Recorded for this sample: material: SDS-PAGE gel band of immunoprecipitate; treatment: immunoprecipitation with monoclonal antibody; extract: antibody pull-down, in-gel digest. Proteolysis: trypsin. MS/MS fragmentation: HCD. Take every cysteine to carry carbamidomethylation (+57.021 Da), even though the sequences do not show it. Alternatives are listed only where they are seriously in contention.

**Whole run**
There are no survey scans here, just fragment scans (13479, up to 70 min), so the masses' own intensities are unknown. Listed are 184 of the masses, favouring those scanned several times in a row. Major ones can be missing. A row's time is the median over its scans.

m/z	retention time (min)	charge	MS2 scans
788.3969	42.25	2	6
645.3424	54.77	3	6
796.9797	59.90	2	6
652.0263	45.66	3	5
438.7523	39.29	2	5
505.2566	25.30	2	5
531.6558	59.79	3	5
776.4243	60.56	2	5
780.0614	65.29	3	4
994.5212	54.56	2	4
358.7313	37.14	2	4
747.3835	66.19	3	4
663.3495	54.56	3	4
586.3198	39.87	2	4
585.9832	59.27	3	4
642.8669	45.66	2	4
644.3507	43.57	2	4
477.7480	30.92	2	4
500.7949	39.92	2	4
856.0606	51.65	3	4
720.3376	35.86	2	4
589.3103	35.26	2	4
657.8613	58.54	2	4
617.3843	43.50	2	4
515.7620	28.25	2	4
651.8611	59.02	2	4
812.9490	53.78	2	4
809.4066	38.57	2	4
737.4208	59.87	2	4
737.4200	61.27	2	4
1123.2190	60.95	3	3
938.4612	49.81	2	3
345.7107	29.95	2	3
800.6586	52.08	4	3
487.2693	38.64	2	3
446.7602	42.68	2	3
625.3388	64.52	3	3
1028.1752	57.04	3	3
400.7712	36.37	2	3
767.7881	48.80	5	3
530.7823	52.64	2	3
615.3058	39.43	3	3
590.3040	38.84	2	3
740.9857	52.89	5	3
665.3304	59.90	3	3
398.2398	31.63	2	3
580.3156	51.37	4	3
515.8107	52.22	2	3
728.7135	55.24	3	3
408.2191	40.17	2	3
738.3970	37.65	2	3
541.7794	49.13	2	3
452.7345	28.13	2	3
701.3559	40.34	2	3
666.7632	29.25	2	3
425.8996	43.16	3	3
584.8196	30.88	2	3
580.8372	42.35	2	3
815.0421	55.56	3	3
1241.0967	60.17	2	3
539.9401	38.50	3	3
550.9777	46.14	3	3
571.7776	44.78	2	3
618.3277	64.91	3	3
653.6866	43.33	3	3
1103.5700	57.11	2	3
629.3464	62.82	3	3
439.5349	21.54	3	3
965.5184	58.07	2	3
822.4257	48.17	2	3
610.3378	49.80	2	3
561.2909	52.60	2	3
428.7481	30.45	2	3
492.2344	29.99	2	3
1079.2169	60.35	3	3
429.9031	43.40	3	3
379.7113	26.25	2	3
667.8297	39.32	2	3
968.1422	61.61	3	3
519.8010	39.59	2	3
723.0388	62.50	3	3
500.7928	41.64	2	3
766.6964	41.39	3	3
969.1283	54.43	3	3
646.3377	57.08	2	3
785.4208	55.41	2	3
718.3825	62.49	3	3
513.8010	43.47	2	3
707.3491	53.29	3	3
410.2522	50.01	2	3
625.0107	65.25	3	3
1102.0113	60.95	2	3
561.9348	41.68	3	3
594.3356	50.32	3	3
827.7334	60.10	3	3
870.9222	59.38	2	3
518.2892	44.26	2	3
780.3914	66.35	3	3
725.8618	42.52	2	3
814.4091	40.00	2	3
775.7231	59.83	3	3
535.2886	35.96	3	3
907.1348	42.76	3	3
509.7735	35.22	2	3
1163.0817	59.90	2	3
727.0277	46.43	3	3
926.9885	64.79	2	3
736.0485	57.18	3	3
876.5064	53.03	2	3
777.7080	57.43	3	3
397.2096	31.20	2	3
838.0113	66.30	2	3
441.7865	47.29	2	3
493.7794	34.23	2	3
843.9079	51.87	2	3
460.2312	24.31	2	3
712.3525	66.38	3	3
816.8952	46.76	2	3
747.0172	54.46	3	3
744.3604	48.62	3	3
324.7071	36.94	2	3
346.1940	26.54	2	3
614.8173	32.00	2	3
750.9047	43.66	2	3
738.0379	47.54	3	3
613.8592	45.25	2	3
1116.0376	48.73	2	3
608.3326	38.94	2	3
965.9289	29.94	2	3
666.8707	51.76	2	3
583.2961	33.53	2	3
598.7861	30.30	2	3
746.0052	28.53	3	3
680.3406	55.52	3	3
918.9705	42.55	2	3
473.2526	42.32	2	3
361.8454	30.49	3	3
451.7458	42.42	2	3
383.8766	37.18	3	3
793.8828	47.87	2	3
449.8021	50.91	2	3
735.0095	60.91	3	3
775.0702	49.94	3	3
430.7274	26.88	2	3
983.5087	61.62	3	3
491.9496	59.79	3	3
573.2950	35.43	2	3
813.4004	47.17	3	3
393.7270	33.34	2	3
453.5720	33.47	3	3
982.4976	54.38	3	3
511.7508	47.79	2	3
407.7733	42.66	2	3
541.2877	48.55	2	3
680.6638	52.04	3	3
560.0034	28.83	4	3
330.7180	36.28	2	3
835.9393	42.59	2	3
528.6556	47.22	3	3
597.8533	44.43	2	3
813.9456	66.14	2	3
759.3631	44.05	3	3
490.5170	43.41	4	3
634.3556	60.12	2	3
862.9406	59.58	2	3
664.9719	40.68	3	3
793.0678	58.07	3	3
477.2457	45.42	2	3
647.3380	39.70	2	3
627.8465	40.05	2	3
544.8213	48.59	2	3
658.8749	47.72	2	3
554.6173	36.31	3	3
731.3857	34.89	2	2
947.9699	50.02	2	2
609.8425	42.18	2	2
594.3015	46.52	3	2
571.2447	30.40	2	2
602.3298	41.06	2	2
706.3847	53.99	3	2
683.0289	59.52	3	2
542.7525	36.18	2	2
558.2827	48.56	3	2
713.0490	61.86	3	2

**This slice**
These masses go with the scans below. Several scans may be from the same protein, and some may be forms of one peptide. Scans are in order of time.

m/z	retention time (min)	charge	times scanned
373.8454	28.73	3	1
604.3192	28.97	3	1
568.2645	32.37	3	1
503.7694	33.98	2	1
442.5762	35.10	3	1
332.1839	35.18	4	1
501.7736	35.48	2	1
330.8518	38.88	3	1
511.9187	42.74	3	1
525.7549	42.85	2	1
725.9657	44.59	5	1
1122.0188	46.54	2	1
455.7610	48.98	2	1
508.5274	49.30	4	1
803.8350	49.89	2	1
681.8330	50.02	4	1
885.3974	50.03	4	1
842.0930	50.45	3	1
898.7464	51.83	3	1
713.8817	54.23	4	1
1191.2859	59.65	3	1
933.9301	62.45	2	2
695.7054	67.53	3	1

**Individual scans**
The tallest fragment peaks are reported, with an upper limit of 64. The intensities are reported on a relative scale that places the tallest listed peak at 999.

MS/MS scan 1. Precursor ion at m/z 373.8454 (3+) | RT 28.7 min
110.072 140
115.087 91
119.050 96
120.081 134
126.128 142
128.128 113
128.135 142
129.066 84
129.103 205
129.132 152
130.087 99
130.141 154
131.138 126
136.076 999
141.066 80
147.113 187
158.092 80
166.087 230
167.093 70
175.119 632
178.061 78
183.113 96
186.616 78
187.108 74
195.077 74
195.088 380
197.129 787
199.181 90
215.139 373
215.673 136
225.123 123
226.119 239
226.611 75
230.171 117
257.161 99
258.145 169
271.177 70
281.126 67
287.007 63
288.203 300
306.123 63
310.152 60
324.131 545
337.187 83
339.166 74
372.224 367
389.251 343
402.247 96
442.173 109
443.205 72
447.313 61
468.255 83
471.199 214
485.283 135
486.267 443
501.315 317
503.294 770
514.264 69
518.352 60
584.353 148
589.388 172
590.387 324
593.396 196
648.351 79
Marked peaks: 147.113: y_1 +K | 372.224: y_3 +PQ | 186.616: y_3^2+ | 486.267: y_4 +N | 195.088: b_2 +GH | 324.131: b_3 +E | 471.199: b_4 +F | 129.103: y_1-H2O | 130.087: y_1-NH3 | 257.161: y_2-H2O | 258.145: y_2-NH3 | 468.255: y_4-H2O | 306.123: b_3-H2O | 167.093: a_2 | 443.205: a_4 | 110.072: H immonium | 120.081: F immonium | 136.076: Y immonium
Best match: GHEFYNPQK 99%
From: mRNA export factor RAE1 (RAE1, P78406, Homo sapiens)

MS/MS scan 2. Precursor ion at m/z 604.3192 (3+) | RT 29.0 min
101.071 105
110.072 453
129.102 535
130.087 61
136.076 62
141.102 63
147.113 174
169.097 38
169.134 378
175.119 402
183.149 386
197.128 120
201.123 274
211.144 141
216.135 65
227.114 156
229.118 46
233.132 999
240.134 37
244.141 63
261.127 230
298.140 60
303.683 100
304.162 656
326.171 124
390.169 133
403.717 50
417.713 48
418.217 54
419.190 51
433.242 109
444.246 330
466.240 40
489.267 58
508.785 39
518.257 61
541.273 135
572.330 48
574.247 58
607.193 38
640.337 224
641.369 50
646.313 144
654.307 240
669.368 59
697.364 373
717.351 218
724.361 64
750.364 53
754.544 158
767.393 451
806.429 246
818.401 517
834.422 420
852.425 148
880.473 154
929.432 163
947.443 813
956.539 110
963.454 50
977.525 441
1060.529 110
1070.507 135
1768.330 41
Marked peaks: 175.119: y_1 +R | 654.307: y_5 | 767.393: y_6 +L | 880.473: y_7 +I | 977.525: y_8 +P | 489.267: y_8^2+ | 244.141: b_2 +SR | 640.337: b_6 | 697.364: b_7 +G | 834.422: b_8 +H | 417.713: b_8^2+ | 466.240: b_9^2+ +P | 750.364: y_6-NH3 | 227.114: b_2-NH3 | 669.368: a_7 | 806.429: a_8 | 110.072: H immonium
Best match: SRPLAN(+0.98)GHPILNNNHR 95%
From: Ceramide synthase 2 (CERS2, Q96G23, Homo sapiens)

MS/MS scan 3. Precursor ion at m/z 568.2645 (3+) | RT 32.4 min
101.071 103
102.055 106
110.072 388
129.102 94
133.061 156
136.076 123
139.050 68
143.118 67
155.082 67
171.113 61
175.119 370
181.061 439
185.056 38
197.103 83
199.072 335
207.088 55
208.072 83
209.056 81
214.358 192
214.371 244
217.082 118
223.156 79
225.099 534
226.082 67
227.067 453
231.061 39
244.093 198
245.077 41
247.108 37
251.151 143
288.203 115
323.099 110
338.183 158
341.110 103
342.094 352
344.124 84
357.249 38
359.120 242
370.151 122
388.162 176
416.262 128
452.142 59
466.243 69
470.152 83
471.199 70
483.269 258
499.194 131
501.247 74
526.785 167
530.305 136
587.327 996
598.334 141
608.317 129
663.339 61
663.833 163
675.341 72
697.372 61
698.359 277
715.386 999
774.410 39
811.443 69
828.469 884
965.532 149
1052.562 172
Marked peaks: 175.119: y_1 +R | 288.203: y_2 +L | 416.262: y_3 +Q | 530.305: y_4 +N | 587.327: y_5 +G | 715.386: y_6 +Q | 828.469: y_7 +L | 965.532: y_8 +H | 483.269: y_8^2+ | 1052.562: y_9 +S | 526.785: y_9^2+ | 608.317: y_10^2+ +Y | 245.077: b_2 +ED | 698.359: y_6-NH3 | 811.443: y_7-NH3 | 663.339: y_11-H2O^2+ | 663.833: y_11-NH3^2+ | 227.067: b_2-H2O | 342.094: b_3-H2O | 470.152: b_4-H2O | 102.055: a_1 | 217.082: a_2 | 197.103: int. SH-CO | 207.088: int. SH-H2O | 223.156: int. HL-CO | 225.099: int. SH | 231.061: int. DD | 244.093: int. DQ | 251.151: int. HL | 338.183: int. SHL | 359.120: int. DDQ | 370.151: int. YSH-H2O | 388.162: int. YSH | 466.243: int. SHLQ | 501.247: int. YSHL | 101.071: Q immonium | 110.072: H immonium | 136.076: Y immonium
Best match: EDDQYSHLQGNQLR 99%
From: T-cell surface glycoprotein CD3 gamma chain (CD3G, P09693, Homo sapiens)

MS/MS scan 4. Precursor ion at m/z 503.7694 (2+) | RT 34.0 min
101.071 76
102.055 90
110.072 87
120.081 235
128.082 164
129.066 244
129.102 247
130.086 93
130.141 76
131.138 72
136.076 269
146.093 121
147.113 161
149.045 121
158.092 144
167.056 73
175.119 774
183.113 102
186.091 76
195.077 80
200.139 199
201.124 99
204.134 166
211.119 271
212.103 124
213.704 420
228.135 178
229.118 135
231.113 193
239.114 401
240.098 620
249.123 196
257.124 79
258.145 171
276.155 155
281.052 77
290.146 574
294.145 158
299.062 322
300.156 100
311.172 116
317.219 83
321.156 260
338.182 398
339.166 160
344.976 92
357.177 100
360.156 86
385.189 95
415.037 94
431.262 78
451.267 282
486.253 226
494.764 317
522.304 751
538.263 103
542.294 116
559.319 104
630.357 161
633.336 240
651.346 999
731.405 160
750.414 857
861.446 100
Marked peaks: 175.119: y_1 +R | 338.182: y_2 +Y | 451.267: y_3 +L | 522.304: y_4 +A | 651.346: y_5 +E | 750.414: y_6 +V | 257.124: b_2 +QQ | 158.092: y_1-NH3 | 321.156: y_2-NH3 | 633.336: y_5-H2O | 861.446: y_7-NH3 | 239.114: b_2-H2O | 240.098: b_2-NH3 | 339.166: b_3-NH3 | 538.263: b_5-H2O | 101.071: a_1 | 494.764: prec-H2O^2+ | 200.139: int. QV-CO | 201.124: int. VE-CO | 228.135: int. QV | 229.118: int. VE | 300.156: int. VEA | 357.177: int. QVE | 102.055: E immonium | 136.076: Y immonium
Best match: QQVEALYR 99%
From: Small ribosomal subunit protein uS2m (MRPS2, Q9Y399, Homo sapiens)
Likely co-fragmented peptide: EFTAQNLGK (2+, m/z 504.26): 147.113: y_1 | 204.134: y_2 | 317.219: y_3 | 431.262: y_4 | 559.319: y_5 | 630.357: y_6 | 731.405: y_7

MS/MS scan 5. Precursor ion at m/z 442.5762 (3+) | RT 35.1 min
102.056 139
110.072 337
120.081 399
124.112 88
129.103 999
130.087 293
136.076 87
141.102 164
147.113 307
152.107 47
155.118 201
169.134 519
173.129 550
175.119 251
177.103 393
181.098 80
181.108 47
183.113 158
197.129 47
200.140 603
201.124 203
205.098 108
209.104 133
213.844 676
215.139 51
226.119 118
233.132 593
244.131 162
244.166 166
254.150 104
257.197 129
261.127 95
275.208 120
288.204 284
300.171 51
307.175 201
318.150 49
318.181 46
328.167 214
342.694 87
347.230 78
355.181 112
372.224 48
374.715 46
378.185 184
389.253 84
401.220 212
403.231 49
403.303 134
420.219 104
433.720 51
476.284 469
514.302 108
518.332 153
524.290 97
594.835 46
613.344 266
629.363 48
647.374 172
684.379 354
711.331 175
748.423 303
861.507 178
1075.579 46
Marked peaks: 147.113: y_1 +K | 275.208: y_2 +K | 403.303: y_3 +K | 518.332: y_4 +D | 647.374: y_5 +E | 748.423: y_6 +T | 374.715: y_6^2+ | 861.507: y_7 +L | 261.127: b_2 +M(+15.99)I | 318.150: b_3 +G | 129.103: y_1-H2O | 130.087: y_1-NH3 | 257.197: y_2-H2O | 629.363: y_5-H2O | 197.129: b_2-CH4SO | 254.150: b_3-CH4SO | 401.220: b_4-CH4SO | 514.302: b_5-CH4SO | 233.132: a_2 | 318.181: int. IGF | 372.224: int. DKK | 102.056: E immonium | 120.081: F immonium
Best match: M(+15.99)IGFLTEDKKK 99%
From: T-cell surface glycoprotein CD3 gamma chain (CD3G, P09693, Homo sapiens)

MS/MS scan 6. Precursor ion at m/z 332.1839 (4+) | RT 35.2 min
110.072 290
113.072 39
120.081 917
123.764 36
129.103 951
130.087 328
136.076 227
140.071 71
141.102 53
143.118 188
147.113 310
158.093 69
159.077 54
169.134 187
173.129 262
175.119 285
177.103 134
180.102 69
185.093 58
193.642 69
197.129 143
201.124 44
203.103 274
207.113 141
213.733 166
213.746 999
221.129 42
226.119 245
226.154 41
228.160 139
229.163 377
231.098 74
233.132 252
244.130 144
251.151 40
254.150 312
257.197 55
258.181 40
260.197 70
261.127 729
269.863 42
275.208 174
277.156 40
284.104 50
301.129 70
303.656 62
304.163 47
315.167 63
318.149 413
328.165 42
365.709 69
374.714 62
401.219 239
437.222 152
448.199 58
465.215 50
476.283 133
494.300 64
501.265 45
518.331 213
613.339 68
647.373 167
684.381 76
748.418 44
Same neutral mass as scan 5, in a different charge state and at about the same time. The peaks in common include that scan's b_2, b_3, y_1, y_2, y_4, y_5, y_6 and y_6^2+.
Marked peaks: 147.113: y_1 +K | 275.208: y_2 +K | 518.331: y_4 +DK | 647.373: y_5 +E | 748.418: y_6 +T | 374.714: y_6^2+ | 261.127: b_2 +M(+15.99)I | 318.149: b_3 +G | 465.215: b_4 +F | 129.103: y_1-H2O | 130.087: y_1-NH3 | 257.197: y_2-H2O | 258.181: y_2-NH3 | 193.642: y_3-NH3^2+ | 365.709: y_6-H2O^2+ | 197.129: b_2-CH4SO | 254.150: b_3-CH4SO | 401.219: b_4-CH4SO | 233.132: a_2 | 437.222: a_4 | 501.265: int. EDKK | 120.081: F immonium
Best match: M(+15.99)IGFLTEDKKK 99%
From: T-cell surface glycoprotein CD3 gamma chain (CD3G, P09693, Homo sapiens)

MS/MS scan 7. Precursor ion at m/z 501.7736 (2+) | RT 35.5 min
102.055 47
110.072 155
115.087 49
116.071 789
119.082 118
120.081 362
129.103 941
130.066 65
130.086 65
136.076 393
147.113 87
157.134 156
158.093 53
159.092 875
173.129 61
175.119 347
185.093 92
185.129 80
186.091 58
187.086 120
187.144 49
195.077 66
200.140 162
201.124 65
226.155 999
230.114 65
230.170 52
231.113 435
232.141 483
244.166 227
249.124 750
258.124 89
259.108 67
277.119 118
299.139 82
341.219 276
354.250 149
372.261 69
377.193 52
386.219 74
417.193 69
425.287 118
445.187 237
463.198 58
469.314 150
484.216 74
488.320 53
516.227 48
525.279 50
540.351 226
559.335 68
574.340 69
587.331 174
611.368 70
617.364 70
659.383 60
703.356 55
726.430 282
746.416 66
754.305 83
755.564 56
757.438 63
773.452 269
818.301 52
Marked peaks: 116.071: y_1 +P | 244.166: y_2 +K | 341.219: y_3 +P | 469.314: y_4 +K | 540.351: y_5 +A | 726.430: y_6 +W | 277.119: b_2 +EF | 463.198: b_3 +W | 226.155: y_2-H2O | 259.108: b_2-H2O | 445.187: b_3-H2O | 516.227: b_4-H2O | 102.055: a_1 | 249.124: a_2 | 354.250: int. KPK | 386.219: int. WAK | 425.287: int. AKPK | 120.081: F immonium | 159.092: W immonium
Best match: EFWAKPKP 99%
From: HIG1 domain family member 1A, mitochondrial (HIGD1A, Q9Y241, Homo sapiens)

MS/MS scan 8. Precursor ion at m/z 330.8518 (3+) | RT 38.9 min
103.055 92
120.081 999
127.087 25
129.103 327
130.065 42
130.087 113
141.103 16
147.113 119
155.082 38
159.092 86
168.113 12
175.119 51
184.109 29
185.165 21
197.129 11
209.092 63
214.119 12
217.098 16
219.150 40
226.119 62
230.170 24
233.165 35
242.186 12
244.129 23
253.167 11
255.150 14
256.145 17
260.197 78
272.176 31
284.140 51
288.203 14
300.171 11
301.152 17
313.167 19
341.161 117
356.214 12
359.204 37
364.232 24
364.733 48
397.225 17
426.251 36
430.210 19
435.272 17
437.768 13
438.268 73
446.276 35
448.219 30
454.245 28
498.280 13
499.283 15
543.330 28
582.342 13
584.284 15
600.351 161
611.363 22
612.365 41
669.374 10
Marked peaks: 147.113: y_1 +K | 260.197: y_2 +L | 446.276: y_3 +W | 543.330: y_4 +P | 600.351: y_5 +G | 448.219: b_4 | 129.103: y_1-H2O | 130.087: y_1-NH3 | 242.186: y_2-H2O | 356.214: y_6-NH3^2+ | 430.210: b_4-H2O | 127.087: int. GP-CO | 155.082: int. GP | 244.129: int. DK | 256.145: int. PW-CO | 272.176: int. WL-CO | 284.140: int. PW | 300.171: int. WL | 301.152: int. DKG | 341.161: int. GPW | 397.225: int. PWL | 454.245: int. GPWL | 120.081: F immonium | 159.092: W immonium
Best match: FDKGPWLK 99%
From: NADH dehydrogenase [ubiquinone] 1 alpha subcomplex subunit 10, mitochondrial (NDUFA10, O95299, Homo sapiens)

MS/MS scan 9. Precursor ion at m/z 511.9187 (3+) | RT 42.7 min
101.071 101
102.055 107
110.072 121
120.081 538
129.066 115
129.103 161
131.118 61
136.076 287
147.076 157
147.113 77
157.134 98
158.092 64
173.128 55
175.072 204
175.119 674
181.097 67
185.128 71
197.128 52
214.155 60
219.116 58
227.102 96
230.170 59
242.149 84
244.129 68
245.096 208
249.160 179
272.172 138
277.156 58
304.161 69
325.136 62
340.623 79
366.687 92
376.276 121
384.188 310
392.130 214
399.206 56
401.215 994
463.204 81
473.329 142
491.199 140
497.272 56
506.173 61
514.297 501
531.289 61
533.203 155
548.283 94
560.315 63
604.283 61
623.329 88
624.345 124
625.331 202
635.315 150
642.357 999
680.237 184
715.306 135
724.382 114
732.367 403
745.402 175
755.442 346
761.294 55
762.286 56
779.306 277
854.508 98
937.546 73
Marked peaks: 175.119: y_1 +R | 304.161: y_2 +E | 401.215: y_3 +P | 514.297: y_4 +L | 642.357: y_5 +Q | 755.442: y_6 +L | 854.508: y_7 +V | 175.072: b_2 +SS | 533.203: b_5 +NPM(+15.99) | 680.237: b_6 +M(+15.99) | 779.306: b_7 +V | 158.092: y_1-NH3 | 384.188: y_3-NH3 | 497.272: y_4-NH3 | 624.345: y_5-H2O | 625.331: y_5-NH3 | 937.546: y_8-CH4SO | 715.306: b_7-CH4SO | 761.294: b_7-H2O | 762.286: b_7-NH3 | 147.076: a_2 | 214.155: int. LQ-CO | 227.102: int. PE | 242.149: int. LQ | 245.096: int. PM(+15.99) | 392.130: int. PM(+15.99)M(+15.99) | 491.199: int. PM(+15.99)M(+15.99)V | 506.173: int. NPM(+15.99)M(+15.99) | 604.283: int. PM(+15.99)M(+15.99)VL | 101.071: Q immonium | 102.055: E immonium
Best match: SSNPM(+15.99)M(+15.99)VLQLPER 99%
From: mRNA export factor RAE1 (RAE1, P78406, Homo sapiens)

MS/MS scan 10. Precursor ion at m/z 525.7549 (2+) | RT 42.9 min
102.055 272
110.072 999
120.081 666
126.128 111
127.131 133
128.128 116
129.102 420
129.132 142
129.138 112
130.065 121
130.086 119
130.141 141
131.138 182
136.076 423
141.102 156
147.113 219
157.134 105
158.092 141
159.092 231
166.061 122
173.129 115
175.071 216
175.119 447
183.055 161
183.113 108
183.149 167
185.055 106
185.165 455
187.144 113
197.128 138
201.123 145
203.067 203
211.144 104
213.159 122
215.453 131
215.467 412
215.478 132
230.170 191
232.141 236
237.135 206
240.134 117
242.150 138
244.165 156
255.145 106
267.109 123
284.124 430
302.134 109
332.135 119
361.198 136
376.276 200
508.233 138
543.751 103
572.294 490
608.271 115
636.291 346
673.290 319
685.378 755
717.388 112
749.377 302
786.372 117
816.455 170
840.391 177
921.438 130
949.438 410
Marked peaks: 175.119: y_1 +R | 361.198: y_2 +W | 508.233: y_3 +M(+15.99) | 636.291: y_4 +Q | 749.377: y_5 +L | 203.067: b_2 +DS | 302.134: b_3 +V | 158.092: y_1-NH3 | 572.294: y_4-CH4SO | 685.378: y_5-CH4SO | 185.055: b_2-H2O | 284.124: b_3-H2O | 673.290: b_6-NH3 | 175.071: a_2 | 159.092: W immonium
Best match: DSVLQM(+15.99)WR 99%
From: Transmembrane protein 177 (TMEM177, Q53S58, Homo sapiens)

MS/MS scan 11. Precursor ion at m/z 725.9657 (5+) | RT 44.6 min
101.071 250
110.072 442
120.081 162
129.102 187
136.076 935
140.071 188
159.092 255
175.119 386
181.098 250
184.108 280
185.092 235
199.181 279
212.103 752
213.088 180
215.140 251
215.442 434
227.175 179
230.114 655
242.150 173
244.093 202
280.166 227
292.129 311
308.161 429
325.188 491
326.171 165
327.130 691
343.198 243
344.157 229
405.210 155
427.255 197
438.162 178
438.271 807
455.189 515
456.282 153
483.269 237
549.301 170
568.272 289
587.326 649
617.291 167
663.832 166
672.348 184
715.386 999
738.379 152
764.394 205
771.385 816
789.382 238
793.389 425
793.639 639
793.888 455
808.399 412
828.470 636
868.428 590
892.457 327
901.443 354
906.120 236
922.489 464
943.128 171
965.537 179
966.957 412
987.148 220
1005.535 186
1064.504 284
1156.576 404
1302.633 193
Relative to scan 3, the neutral mass is about 1923.02 Da heavier. Recurring here: scan 3's y_1, y_5, y_6, y_7, y_8 and y_8^2+.
Marked peaks: 175.119: y_1 +R | 587.326: y_5 | 715.386: y_6 +Q | 828.470: y_7 +L | 965.537: y_8 +H | 483.269: y_8^2+ | 672.348: y_11^2+ +QYS | 1156.576: y_19^2+ | 771.385: y_19^3+ | 868.428: y_21^3+ +YQ | 906.120: y_22^3+ +L | 987.148: y_24^3+ +DQ | 230.114: b_2 +QT | 343.198: b_3 +L | 456.282: b_4 +L | 663.832: y_11-NH3^2+ | 212.103: b_2-H2O | 213.088: b_2-NH3 | 325.188: b_3-H2O | 326.171: b_3-NH3 | 438.271: b_4-H2O | 764.394: b_7-H2O | 892.457: b_8-H2O | 1005.535: b_9-H2O | 101.071: a_1 | 199.181: int. LL-CO | 215.140: int. TL | 227.175: int. LL | 242.150: int. QL | 244.093: int. DQ | 292.129: int. YQ | 327.130: int. PND | 455.189: int. PNDQ | 568.272: int. PNDQL | 110.072: H immonium | 136.076: Y immonium
Best match: QTLLPNDQLYQPLKDREDDQYSHLQGNQLR 90%
From: T-cell surface glycoprotein CD3 gamma chain (CD3G, P09693, Homo sapiens)

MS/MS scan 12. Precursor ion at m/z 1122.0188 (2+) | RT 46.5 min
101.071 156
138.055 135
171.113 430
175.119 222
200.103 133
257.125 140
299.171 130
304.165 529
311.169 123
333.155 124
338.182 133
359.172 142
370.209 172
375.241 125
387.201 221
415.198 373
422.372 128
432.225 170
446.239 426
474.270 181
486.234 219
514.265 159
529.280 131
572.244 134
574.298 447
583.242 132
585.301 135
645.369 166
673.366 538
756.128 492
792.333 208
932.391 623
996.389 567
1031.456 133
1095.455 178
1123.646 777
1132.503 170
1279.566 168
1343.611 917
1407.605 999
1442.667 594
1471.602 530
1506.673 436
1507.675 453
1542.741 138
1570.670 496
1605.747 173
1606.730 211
Marked peaks: 175.119: y_1 +R | 338.182: y_2 +Y | 996.389: y_8 | 1095.455: y_9 +V | 1471.602: y_13 | 1570.670: y_14 +V | 171.113: b_2 +VA | 370.209: b_4 +AQ | 574.298: b_6 +GF | 673.366: b_7 +V | 1407.605: y_13-CH4SO | 1506.673: y_14-CH4SO | 1605.747: y_15-CH4SO | 645.369: a_7 | 257.125: int. AQG | 304.165: int. GFV | 333.155: int. QGF | 432.225: int. QGFV | 101.071: Q immonium | 1507.675: y_14-CH4SO M+1
Best match: VAAQGFVVGAM(+15.99)TVGM(+31.99)GYSMYR 25% or VAAQGFVVGAM(+15.99)TVGMGYSM(+31.99)YR 15% or none of these 60%
Too few site-determining ions to place the modification firmly.
From: HIG1 domain family member 1A, mitochondrial (HIGD1A, Q9Y241, Homo sapiens), if the peptide is right

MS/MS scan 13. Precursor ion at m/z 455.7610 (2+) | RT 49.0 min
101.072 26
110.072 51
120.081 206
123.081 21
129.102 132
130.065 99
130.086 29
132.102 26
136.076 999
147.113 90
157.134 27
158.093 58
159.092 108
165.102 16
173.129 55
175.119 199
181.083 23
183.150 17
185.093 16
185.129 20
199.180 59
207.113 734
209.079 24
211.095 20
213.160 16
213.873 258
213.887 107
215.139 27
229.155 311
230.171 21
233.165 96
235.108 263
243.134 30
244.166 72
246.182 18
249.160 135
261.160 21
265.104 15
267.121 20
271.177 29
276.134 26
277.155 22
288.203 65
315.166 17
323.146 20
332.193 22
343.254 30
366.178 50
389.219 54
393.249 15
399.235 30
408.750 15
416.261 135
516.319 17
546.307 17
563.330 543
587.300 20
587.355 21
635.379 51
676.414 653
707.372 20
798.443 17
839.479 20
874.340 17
Marked peaks: 175.119: y_1 +R | 288.203: y_2 +L | 416.261: y_3 +Q | 563.330: y_4 +F | 676.414: y_5 +L | 839.479: y_6 +Y | 235.108: b_2 +AY | 158.093: y_1-NH3 | 271.177: y_2-NH3 | 399.235: y_3-NH3 | 546.307: y_4-NH3 | 207.113: a_2 | 233.165: int. LF-CO | 249.160: int. YL-CO | 261.160: int. LF | 276.134: int. FQ | 277.155: int. YL | 389.219: int. LFQ | 101.072: Q immonium | 120.081: F immonium | 136.076: Y immonium
Best match: AYLFQLR 98%
From: Etoposide-induced protein 2.4 homolog (EI24, O14681, Homo sapiens)

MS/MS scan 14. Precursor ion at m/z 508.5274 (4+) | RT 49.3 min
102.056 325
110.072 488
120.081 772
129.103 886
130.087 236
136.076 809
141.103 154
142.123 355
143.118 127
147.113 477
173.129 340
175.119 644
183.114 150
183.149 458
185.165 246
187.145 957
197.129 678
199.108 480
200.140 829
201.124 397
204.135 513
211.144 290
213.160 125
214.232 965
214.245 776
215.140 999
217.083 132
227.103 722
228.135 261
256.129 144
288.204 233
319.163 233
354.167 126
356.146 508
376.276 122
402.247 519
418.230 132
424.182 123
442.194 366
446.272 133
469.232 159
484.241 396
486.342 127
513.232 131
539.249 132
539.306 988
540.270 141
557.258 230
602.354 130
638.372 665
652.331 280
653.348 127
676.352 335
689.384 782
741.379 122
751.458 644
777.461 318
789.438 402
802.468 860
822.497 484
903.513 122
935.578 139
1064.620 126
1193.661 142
Marked peaks: 175.119: y_1 +R | 288.204: y_2 +L | 402.247: y_3 +N | 539.306: y_4 +H | 638.372: y_5 +V | 751.458: y_6 +L | 822.497: y_7 +A | 935.578: y_8 +L | 1064.620: y_9 +E | 1193.661: y_10 +E | 557.258: b_5 | 741.379: b_7 +IA | 484.241: b_9^2+ +PE | 356.146: b_3-NH3 | 442.194: b_4-H2O | 539.249: b_5-H2O | 652.331: b_6-H2O | 102.056: a_1 | 217.083: a_2 | 469.232: int. PEEL | 540.270: int. PEELA | 653.348: int. PEELAL | 110.072: H immonium
Best match: EDKSPIAPEELALVHNLR 99%
From: Small ribosomal subunit protein mS29 (DAP3, P51398, Homo sapiens)
Likely co-fragmented peptide: LTLSALVDGK (2+, m/z 508.80): 147.113: y_1 | 204.135: y_2 | 215.140: b_2 | 319.163: y_3 | 418.230: y_4 | 602.354: y_6 | 689.384: y_7 | 802.468: y_8 | 903.513: y_9

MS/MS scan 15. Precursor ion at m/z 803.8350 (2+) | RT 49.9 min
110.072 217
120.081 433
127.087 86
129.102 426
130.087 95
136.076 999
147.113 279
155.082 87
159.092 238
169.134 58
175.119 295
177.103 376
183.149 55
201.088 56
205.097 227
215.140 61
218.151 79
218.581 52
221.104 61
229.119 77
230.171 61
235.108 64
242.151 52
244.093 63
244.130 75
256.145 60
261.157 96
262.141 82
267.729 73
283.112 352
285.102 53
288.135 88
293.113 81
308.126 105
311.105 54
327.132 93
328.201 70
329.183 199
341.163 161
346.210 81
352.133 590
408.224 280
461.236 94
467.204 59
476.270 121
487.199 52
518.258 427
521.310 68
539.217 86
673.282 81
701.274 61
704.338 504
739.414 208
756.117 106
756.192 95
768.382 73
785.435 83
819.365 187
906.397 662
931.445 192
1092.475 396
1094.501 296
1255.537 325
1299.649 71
Marked peaks: 147.113: y_1 +K | 218.151: y_2 +A | 346.210: y_3 +Q | 461.236: y_4 +D | 518.258: y_5 +G | 704.338: y_6 +W | 819.365: y_7 +D | 906.397: y_8 +S | 1092.475: y_9 +W | 1255.537: y_10 +Y | 205.097: b_2 +GF | 352.133: b_3 +M(+15.99) | 701.274: b_5 +YW | 129.102: y_1-H2O | 130.087: y_1-NH3 | 328.201: y_3-H2O | 329.183: y_3-NH3 | 288.135: b_3-CH4SO | 177.103: a_2 | 673.282: a_5 | 244.093: int. DQ | 283.112: int. M(+15.99)Y-CO | 311.105: int. M(+15.99)Y | 120.081: F immonium | 136.076: Y immonium | 159.092: W immonium
Best match: GFM(+15.99)YWSDWGDQAK 99%
From: Low-density lipoprotein receptor-related protein 8 (LRP8, Q14114, Homo sapiens)

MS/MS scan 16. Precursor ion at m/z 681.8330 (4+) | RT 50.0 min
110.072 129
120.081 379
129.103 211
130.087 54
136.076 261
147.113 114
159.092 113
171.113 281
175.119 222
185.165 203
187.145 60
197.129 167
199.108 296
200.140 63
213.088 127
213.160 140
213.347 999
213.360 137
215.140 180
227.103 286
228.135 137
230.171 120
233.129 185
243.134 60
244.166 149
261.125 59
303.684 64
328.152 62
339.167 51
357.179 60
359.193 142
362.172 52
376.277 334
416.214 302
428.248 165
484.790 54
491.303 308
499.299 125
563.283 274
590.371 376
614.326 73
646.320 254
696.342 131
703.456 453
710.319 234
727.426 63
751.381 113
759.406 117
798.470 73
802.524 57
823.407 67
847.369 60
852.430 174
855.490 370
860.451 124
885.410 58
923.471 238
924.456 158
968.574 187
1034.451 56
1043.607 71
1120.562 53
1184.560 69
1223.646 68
Marked peaks: none
Best match: unidentified

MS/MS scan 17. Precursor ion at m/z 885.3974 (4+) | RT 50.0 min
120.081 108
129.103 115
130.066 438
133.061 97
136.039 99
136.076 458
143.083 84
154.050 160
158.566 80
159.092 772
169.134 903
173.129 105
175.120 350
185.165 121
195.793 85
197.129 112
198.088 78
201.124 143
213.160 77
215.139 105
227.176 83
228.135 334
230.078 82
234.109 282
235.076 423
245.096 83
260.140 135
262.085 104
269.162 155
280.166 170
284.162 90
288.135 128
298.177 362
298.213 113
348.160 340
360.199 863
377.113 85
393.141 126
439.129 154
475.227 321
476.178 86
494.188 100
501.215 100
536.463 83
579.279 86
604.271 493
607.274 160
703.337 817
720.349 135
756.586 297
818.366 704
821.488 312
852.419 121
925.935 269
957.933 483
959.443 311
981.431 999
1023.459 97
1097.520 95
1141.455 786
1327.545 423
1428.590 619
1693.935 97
Marked peaks: 175.120: y_1 +R | 360.199: y_3 +GQ | 475.227: y_4 +D | 604.271: y_5 +E | 703.337: y_6 +V | 818.366: y_7 +D | 981.431: y_8 +Y | 1141.455: y_9 +C | 1327.545: y_10 +W | 1428.590: y_11 +T | 235.076: b_2 +SM(+15.99) | 348.160: b_3 +L | 720.349: b_11^2+ | 957.933: b_15^2+ | 284.162: b_3-CH4SO | 1097.520: b_18-H2O^2+ | 169.134: int. PV-CO | 173.129: int. VT-CO | 185.165: int. IV-CO | 197.129: int. PV | 201.124: int. VT | 213.160: int. IV | 227.176: int. LL | 228.135: int. LN | 230.078: int. DN | 245.096: int. M(+15.99)P | 260.140: int. TW-CO | 262.085: int. NM(+15.99) | 280.166: int. PVT-H2O | 288.135: int. TW | 298.177: int. PVT | 377.113: int. DNM(+15.99) | 439.129: int. CYD | 136.076: Y immonium | 159.092: W immonium
Best match: SM(+15.99)LLNYQHHWIVDNM(+15.99)PVTWCYDVEDGQR 99%
From: Transmembrane 9 superfamily member 2 (TM9SF2, Q99805, Homo sapiens)

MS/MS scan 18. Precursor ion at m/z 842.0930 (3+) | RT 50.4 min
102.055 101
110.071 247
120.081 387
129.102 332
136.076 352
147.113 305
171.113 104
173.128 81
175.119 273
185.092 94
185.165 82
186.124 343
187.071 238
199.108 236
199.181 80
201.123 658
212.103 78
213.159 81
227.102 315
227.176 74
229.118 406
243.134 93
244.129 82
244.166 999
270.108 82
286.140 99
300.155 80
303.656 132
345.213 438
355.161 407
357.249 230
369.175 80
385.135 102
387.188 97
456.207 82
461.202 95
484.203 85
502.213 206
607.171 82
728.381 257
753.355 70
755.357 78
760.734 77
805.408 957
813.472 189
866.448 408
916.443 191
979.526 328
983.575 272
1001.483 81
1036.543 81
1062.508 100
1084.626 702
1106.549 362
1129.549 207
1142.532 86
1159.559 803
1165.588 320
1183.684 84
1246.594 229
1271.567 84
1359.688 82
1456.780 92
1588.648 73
Marked peaks: 147.113: y_1 +K | 345.213: y_3 +PT | 805.408: y_7 | 1062.508: y_9 +EQ | 1159.559: y_10 +P | 1246.594: y_11 +S | 1359.688: y_12 +L | 753.355: b_6 | 866.448: b_7 +L | 979.526: b_8 +I | 1036.543: b_9 +G | 1165.588: b_10 +E | 129.102: y_1-H2O | 229.118: y_4-NH3^2+ | 916.443: y_8-NH3 | 1142.532: y_10-NH3 | 300.155: int. IGE | 355.161: int. PEQ | 461.202: int. PSFE | 102.055: E immonium | 120.081: F immonium | 136.076: Y immonium
Best match: KYM(+15.99)NSLLIGELSPEQPSFEPTK 98%
From: Acyl-CoA (8-3)-desaturase (FADS1, O60427, Homo sapiens)
Likely co-fragmented peptide: VEGTDVTGIEEVVIPK (2+, m/z 842.95): 244.166: y_2 | 286.140: b_3 | 357.249: y_3 | 387.188: b_4 | 502.213: b_5 | 813.472: y_7 | 983.575: y_9 | 1001.483: b_10 | 1084.626: y_10 | 1183.684: y_11 | 1456.780: y_14

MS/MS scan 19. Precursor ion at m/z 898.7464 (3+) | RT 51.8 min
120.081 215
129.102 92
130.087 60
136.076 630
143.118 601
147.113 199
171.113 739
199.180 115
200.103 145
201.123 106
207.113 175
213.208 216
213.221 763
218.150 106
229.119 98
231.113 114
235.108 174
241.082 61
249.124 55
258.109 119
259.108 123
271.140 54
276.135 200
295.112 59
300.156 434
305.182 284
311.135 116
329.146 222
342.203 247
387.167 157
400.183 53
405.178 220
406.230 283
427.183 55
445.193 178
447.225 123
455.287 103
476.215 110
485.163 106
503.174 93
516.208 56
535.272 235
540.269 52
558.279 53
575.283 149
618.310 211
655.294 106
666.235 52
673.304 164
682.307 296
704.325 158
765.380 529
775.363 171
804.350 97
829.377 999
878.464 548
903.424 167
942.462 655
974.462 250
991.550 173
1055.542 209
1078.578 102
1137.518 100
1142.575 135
Marked peaks: 147.113: y_1 +K | 218.150: y_2 +A | 305.182: y_3 +S | 406.230: y_4 +T | 535.272: y_5 +E | 682.307: y_6 +M(+15.99) | 829.377: y_7 +F | 942.462: y_8 +L | 1055.542: y_9 +L | 1142.575: y_10 +S | 171.113: b_2 +AV | 300.156: b_3 +E | 447.225: b_4 +F | 575.283: b_5 +Q | 704.325: b_6 +E | 775.363: b_7 +A | 903.424: b_8 +Q | 974.462: b_9 +A | 1137.518: b_10 +Y | 129.102: y_1-H2O | 130.087: y_1-NH3 | 201.123: y_2-NH3 | 618.310: y_6-CH4SO | 765.380: y_7-CH4SO | 878.464: y_8-CH4SO | 991.550: y_9-CH4SO | 1078.578: y_10-CH4SO | 143.118: a_2 | 200.103: int. AQ | 207.113: int. AY-CO | 229.119: int. VE | 235.108: int. AY | 258.109: int. QE | 271.140: int. AQA | 276.135: int. FQ | 295.112: int. FM(+15.99) | 311.135: int. QEA-H2O | 329.146: int. QEA | 387.167: int. EFQ-H2O | 400.183: int. EAQA | 405.178: int. EFQ | 476.215: int. FQEA | 120.081: F immonium | 136.076: Y immonium
Best match: AVEFQEAQAYADDNSLLFM(+15.99)ETSAK 99%
From: Ras-related protein Rab-5C (RAB5C, P51148, Homo sapiens)

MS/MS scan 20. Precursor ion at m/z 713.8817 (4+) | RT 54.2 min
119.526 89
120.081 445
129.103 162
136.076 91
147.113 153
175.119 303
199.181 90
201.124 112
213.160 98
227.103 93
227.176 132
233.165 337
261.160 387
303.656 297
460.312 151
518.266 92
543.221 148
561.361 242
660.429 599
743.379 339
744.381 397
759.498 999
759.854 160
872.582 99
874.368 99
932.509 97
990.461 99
Marked peaks: none
Best match: unknown

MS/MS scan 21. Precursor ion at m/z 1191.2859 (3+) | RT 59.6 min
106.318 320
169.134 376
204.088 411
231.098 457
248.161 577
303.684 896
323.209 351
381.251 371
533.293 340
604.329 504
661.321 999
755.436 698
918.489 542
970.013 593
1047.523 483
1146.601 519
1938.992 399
Marked peaks: none
Best match: no peptide assigned

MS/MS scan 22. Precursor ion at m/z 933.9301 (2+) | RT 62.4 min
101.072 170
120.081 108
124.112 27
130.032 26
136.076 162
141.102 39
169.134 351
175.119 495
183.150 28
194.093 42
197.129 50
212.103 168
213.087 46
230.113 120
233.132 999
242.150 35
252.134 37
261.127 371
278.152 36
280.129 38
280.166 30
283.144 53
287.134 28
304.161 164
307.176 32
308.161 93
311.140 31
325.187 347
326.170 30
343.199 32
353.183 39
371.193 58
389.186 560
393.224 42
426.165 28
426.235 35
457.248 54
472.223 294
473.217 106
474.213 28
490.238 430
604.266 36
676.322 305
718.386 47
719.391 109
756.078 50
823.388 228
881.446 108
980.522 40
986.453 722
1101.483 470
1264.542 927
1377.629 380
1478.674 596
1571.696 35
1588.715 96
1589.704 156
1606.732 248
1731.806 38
Marked peaks: 175.119: y_1 +R | 304.161: y_2 +E | 676.322: y_4 +WW | 823.388: y_5 +F | 986.453: y_6 +Y | 1101.483: y_7 +D | 1264.542: y_8 +Y | 1478.674: y_10 +TL | 1606.732: y_11 +Q | 261.127: b_2 +M(+15.99)L | 389.186: b_3 +Q | 490.238: b_4 +T | 1377.629: b_10 | 287.134: y_2-NH3 | 473.217: y_3-NH3 | 1588.715: y_11-H2O | 1589.704: y_11-NH3 | 197.129: b_2-CH4SO | 325.187: b_3-CH4SO | 426.235: b_4-CH4SO | 472.223: b_4-H2O | 233.132: a_2 | 212.103: int. QT-H2O | 230.113: int. QT | 242.150: int. LQ | 283.144: int. YF-CO | 311.140: int. YF | 343.199: int. LQT | 426.165: int. DYF | 101.072: Q immonium | 120.081: F immonium | 136.076: Y immonium
Best match: M(+15.99)LQTLYDYFWWER 99%
From: Ceramide synthase 2 (CERS2, Q96G23, Homo sapiens)

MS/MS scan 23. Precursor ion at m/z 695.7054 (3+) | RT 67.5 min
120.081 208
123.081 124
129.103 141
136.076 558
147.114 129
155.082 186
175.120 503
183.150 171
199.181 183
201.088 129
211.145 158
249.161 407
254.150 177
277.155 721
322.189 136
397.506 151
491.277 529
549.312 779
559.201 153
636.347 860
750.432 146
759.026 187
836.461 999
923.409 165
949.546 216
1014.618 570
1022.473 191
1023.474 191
Marked peaks: none
Best match: no peptide assigned

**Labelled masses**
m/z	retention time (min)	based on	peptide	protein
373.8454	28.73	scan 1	GHEFYNPQK	RAE1
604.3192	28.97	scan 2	SRPLAN(+0.98)GHPILNNNHR	CERS2
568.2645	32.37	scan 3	EDDQYSHLQGNQLR	CD3G
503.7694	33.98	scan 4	QQVEALYR	MRPS2
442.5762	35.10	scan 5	M(+15.99)IGFLTEDKKK	CD3G
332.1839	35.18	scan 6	M(+15.99)IGFLTEDKKK	CD3G
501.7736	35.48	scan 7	EFWAKPKP	HIGD1A
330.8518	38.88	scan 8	FDKGPWLK	NDUFA10
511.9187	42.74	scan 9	SSNPM(+15.99)M(+15.99)VLQLPER	RAE1
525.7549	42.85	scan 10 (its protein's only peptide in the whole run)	DSVLQM(+15.99)WR	TMEM177 (rests on one peptide)
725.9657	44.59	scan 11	QTLLPNDQLYQPLKDREDDQYSHLQGNQLR	CD3G
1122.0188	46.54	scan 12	VAAQGFVVGAM(+15.99)TVGM(+31.99)GYSMYR (only a guess)	HIGD1A, if the peptide is right
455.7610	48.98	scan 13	AYLFQLR	EI24
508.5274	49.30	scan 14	EDKSPIAPEELALVHNLR	DAP3
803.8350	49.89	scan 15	GFM(+15.99)YWSDWGDQAK	LRP8
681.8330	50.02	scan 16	no label	-
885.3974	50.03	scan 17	SM(+15.99)LLNYQHHWIVDNM(+15.99)PVTWCYDVEDGQR	TM9SF2
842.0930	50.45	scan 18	KYM(+15.99)NSLLIGELSPEQPSFEPTK	FADS1
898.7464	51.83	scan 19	AVEFQEAQAYADDNSLLFM(+15.99)ETSAK	RAB5C
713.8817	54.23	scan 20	no label	-
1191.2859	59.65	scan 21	no label	-
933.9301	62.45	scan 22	M(+15.99)LQTLYDYFWWER	CERS2
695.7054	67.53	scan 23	no label	-

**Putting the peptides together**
- Scans 1 and 9: 2 peptides of mRNA export factor RAE1 (RAE1, P78406, Homo sapiens). These scans cover residues 160-172 and 341-349 of its 368 residues.
- Scans 2 and 22: 2 peptides of Ceramide synthase 2 (CERS2, Q96G23, Homo sapiens). These scans cover residues 1-13 and 362-377 of its 380 residues.
- Scans 3, 5, 6 and 11: 3 peptides of T-cell surface glycoprotein CD3 gamma chain (CD3G, P09693, Homo sapiens). These scans cover residues 61-71 and 151-180 of its 182 residues.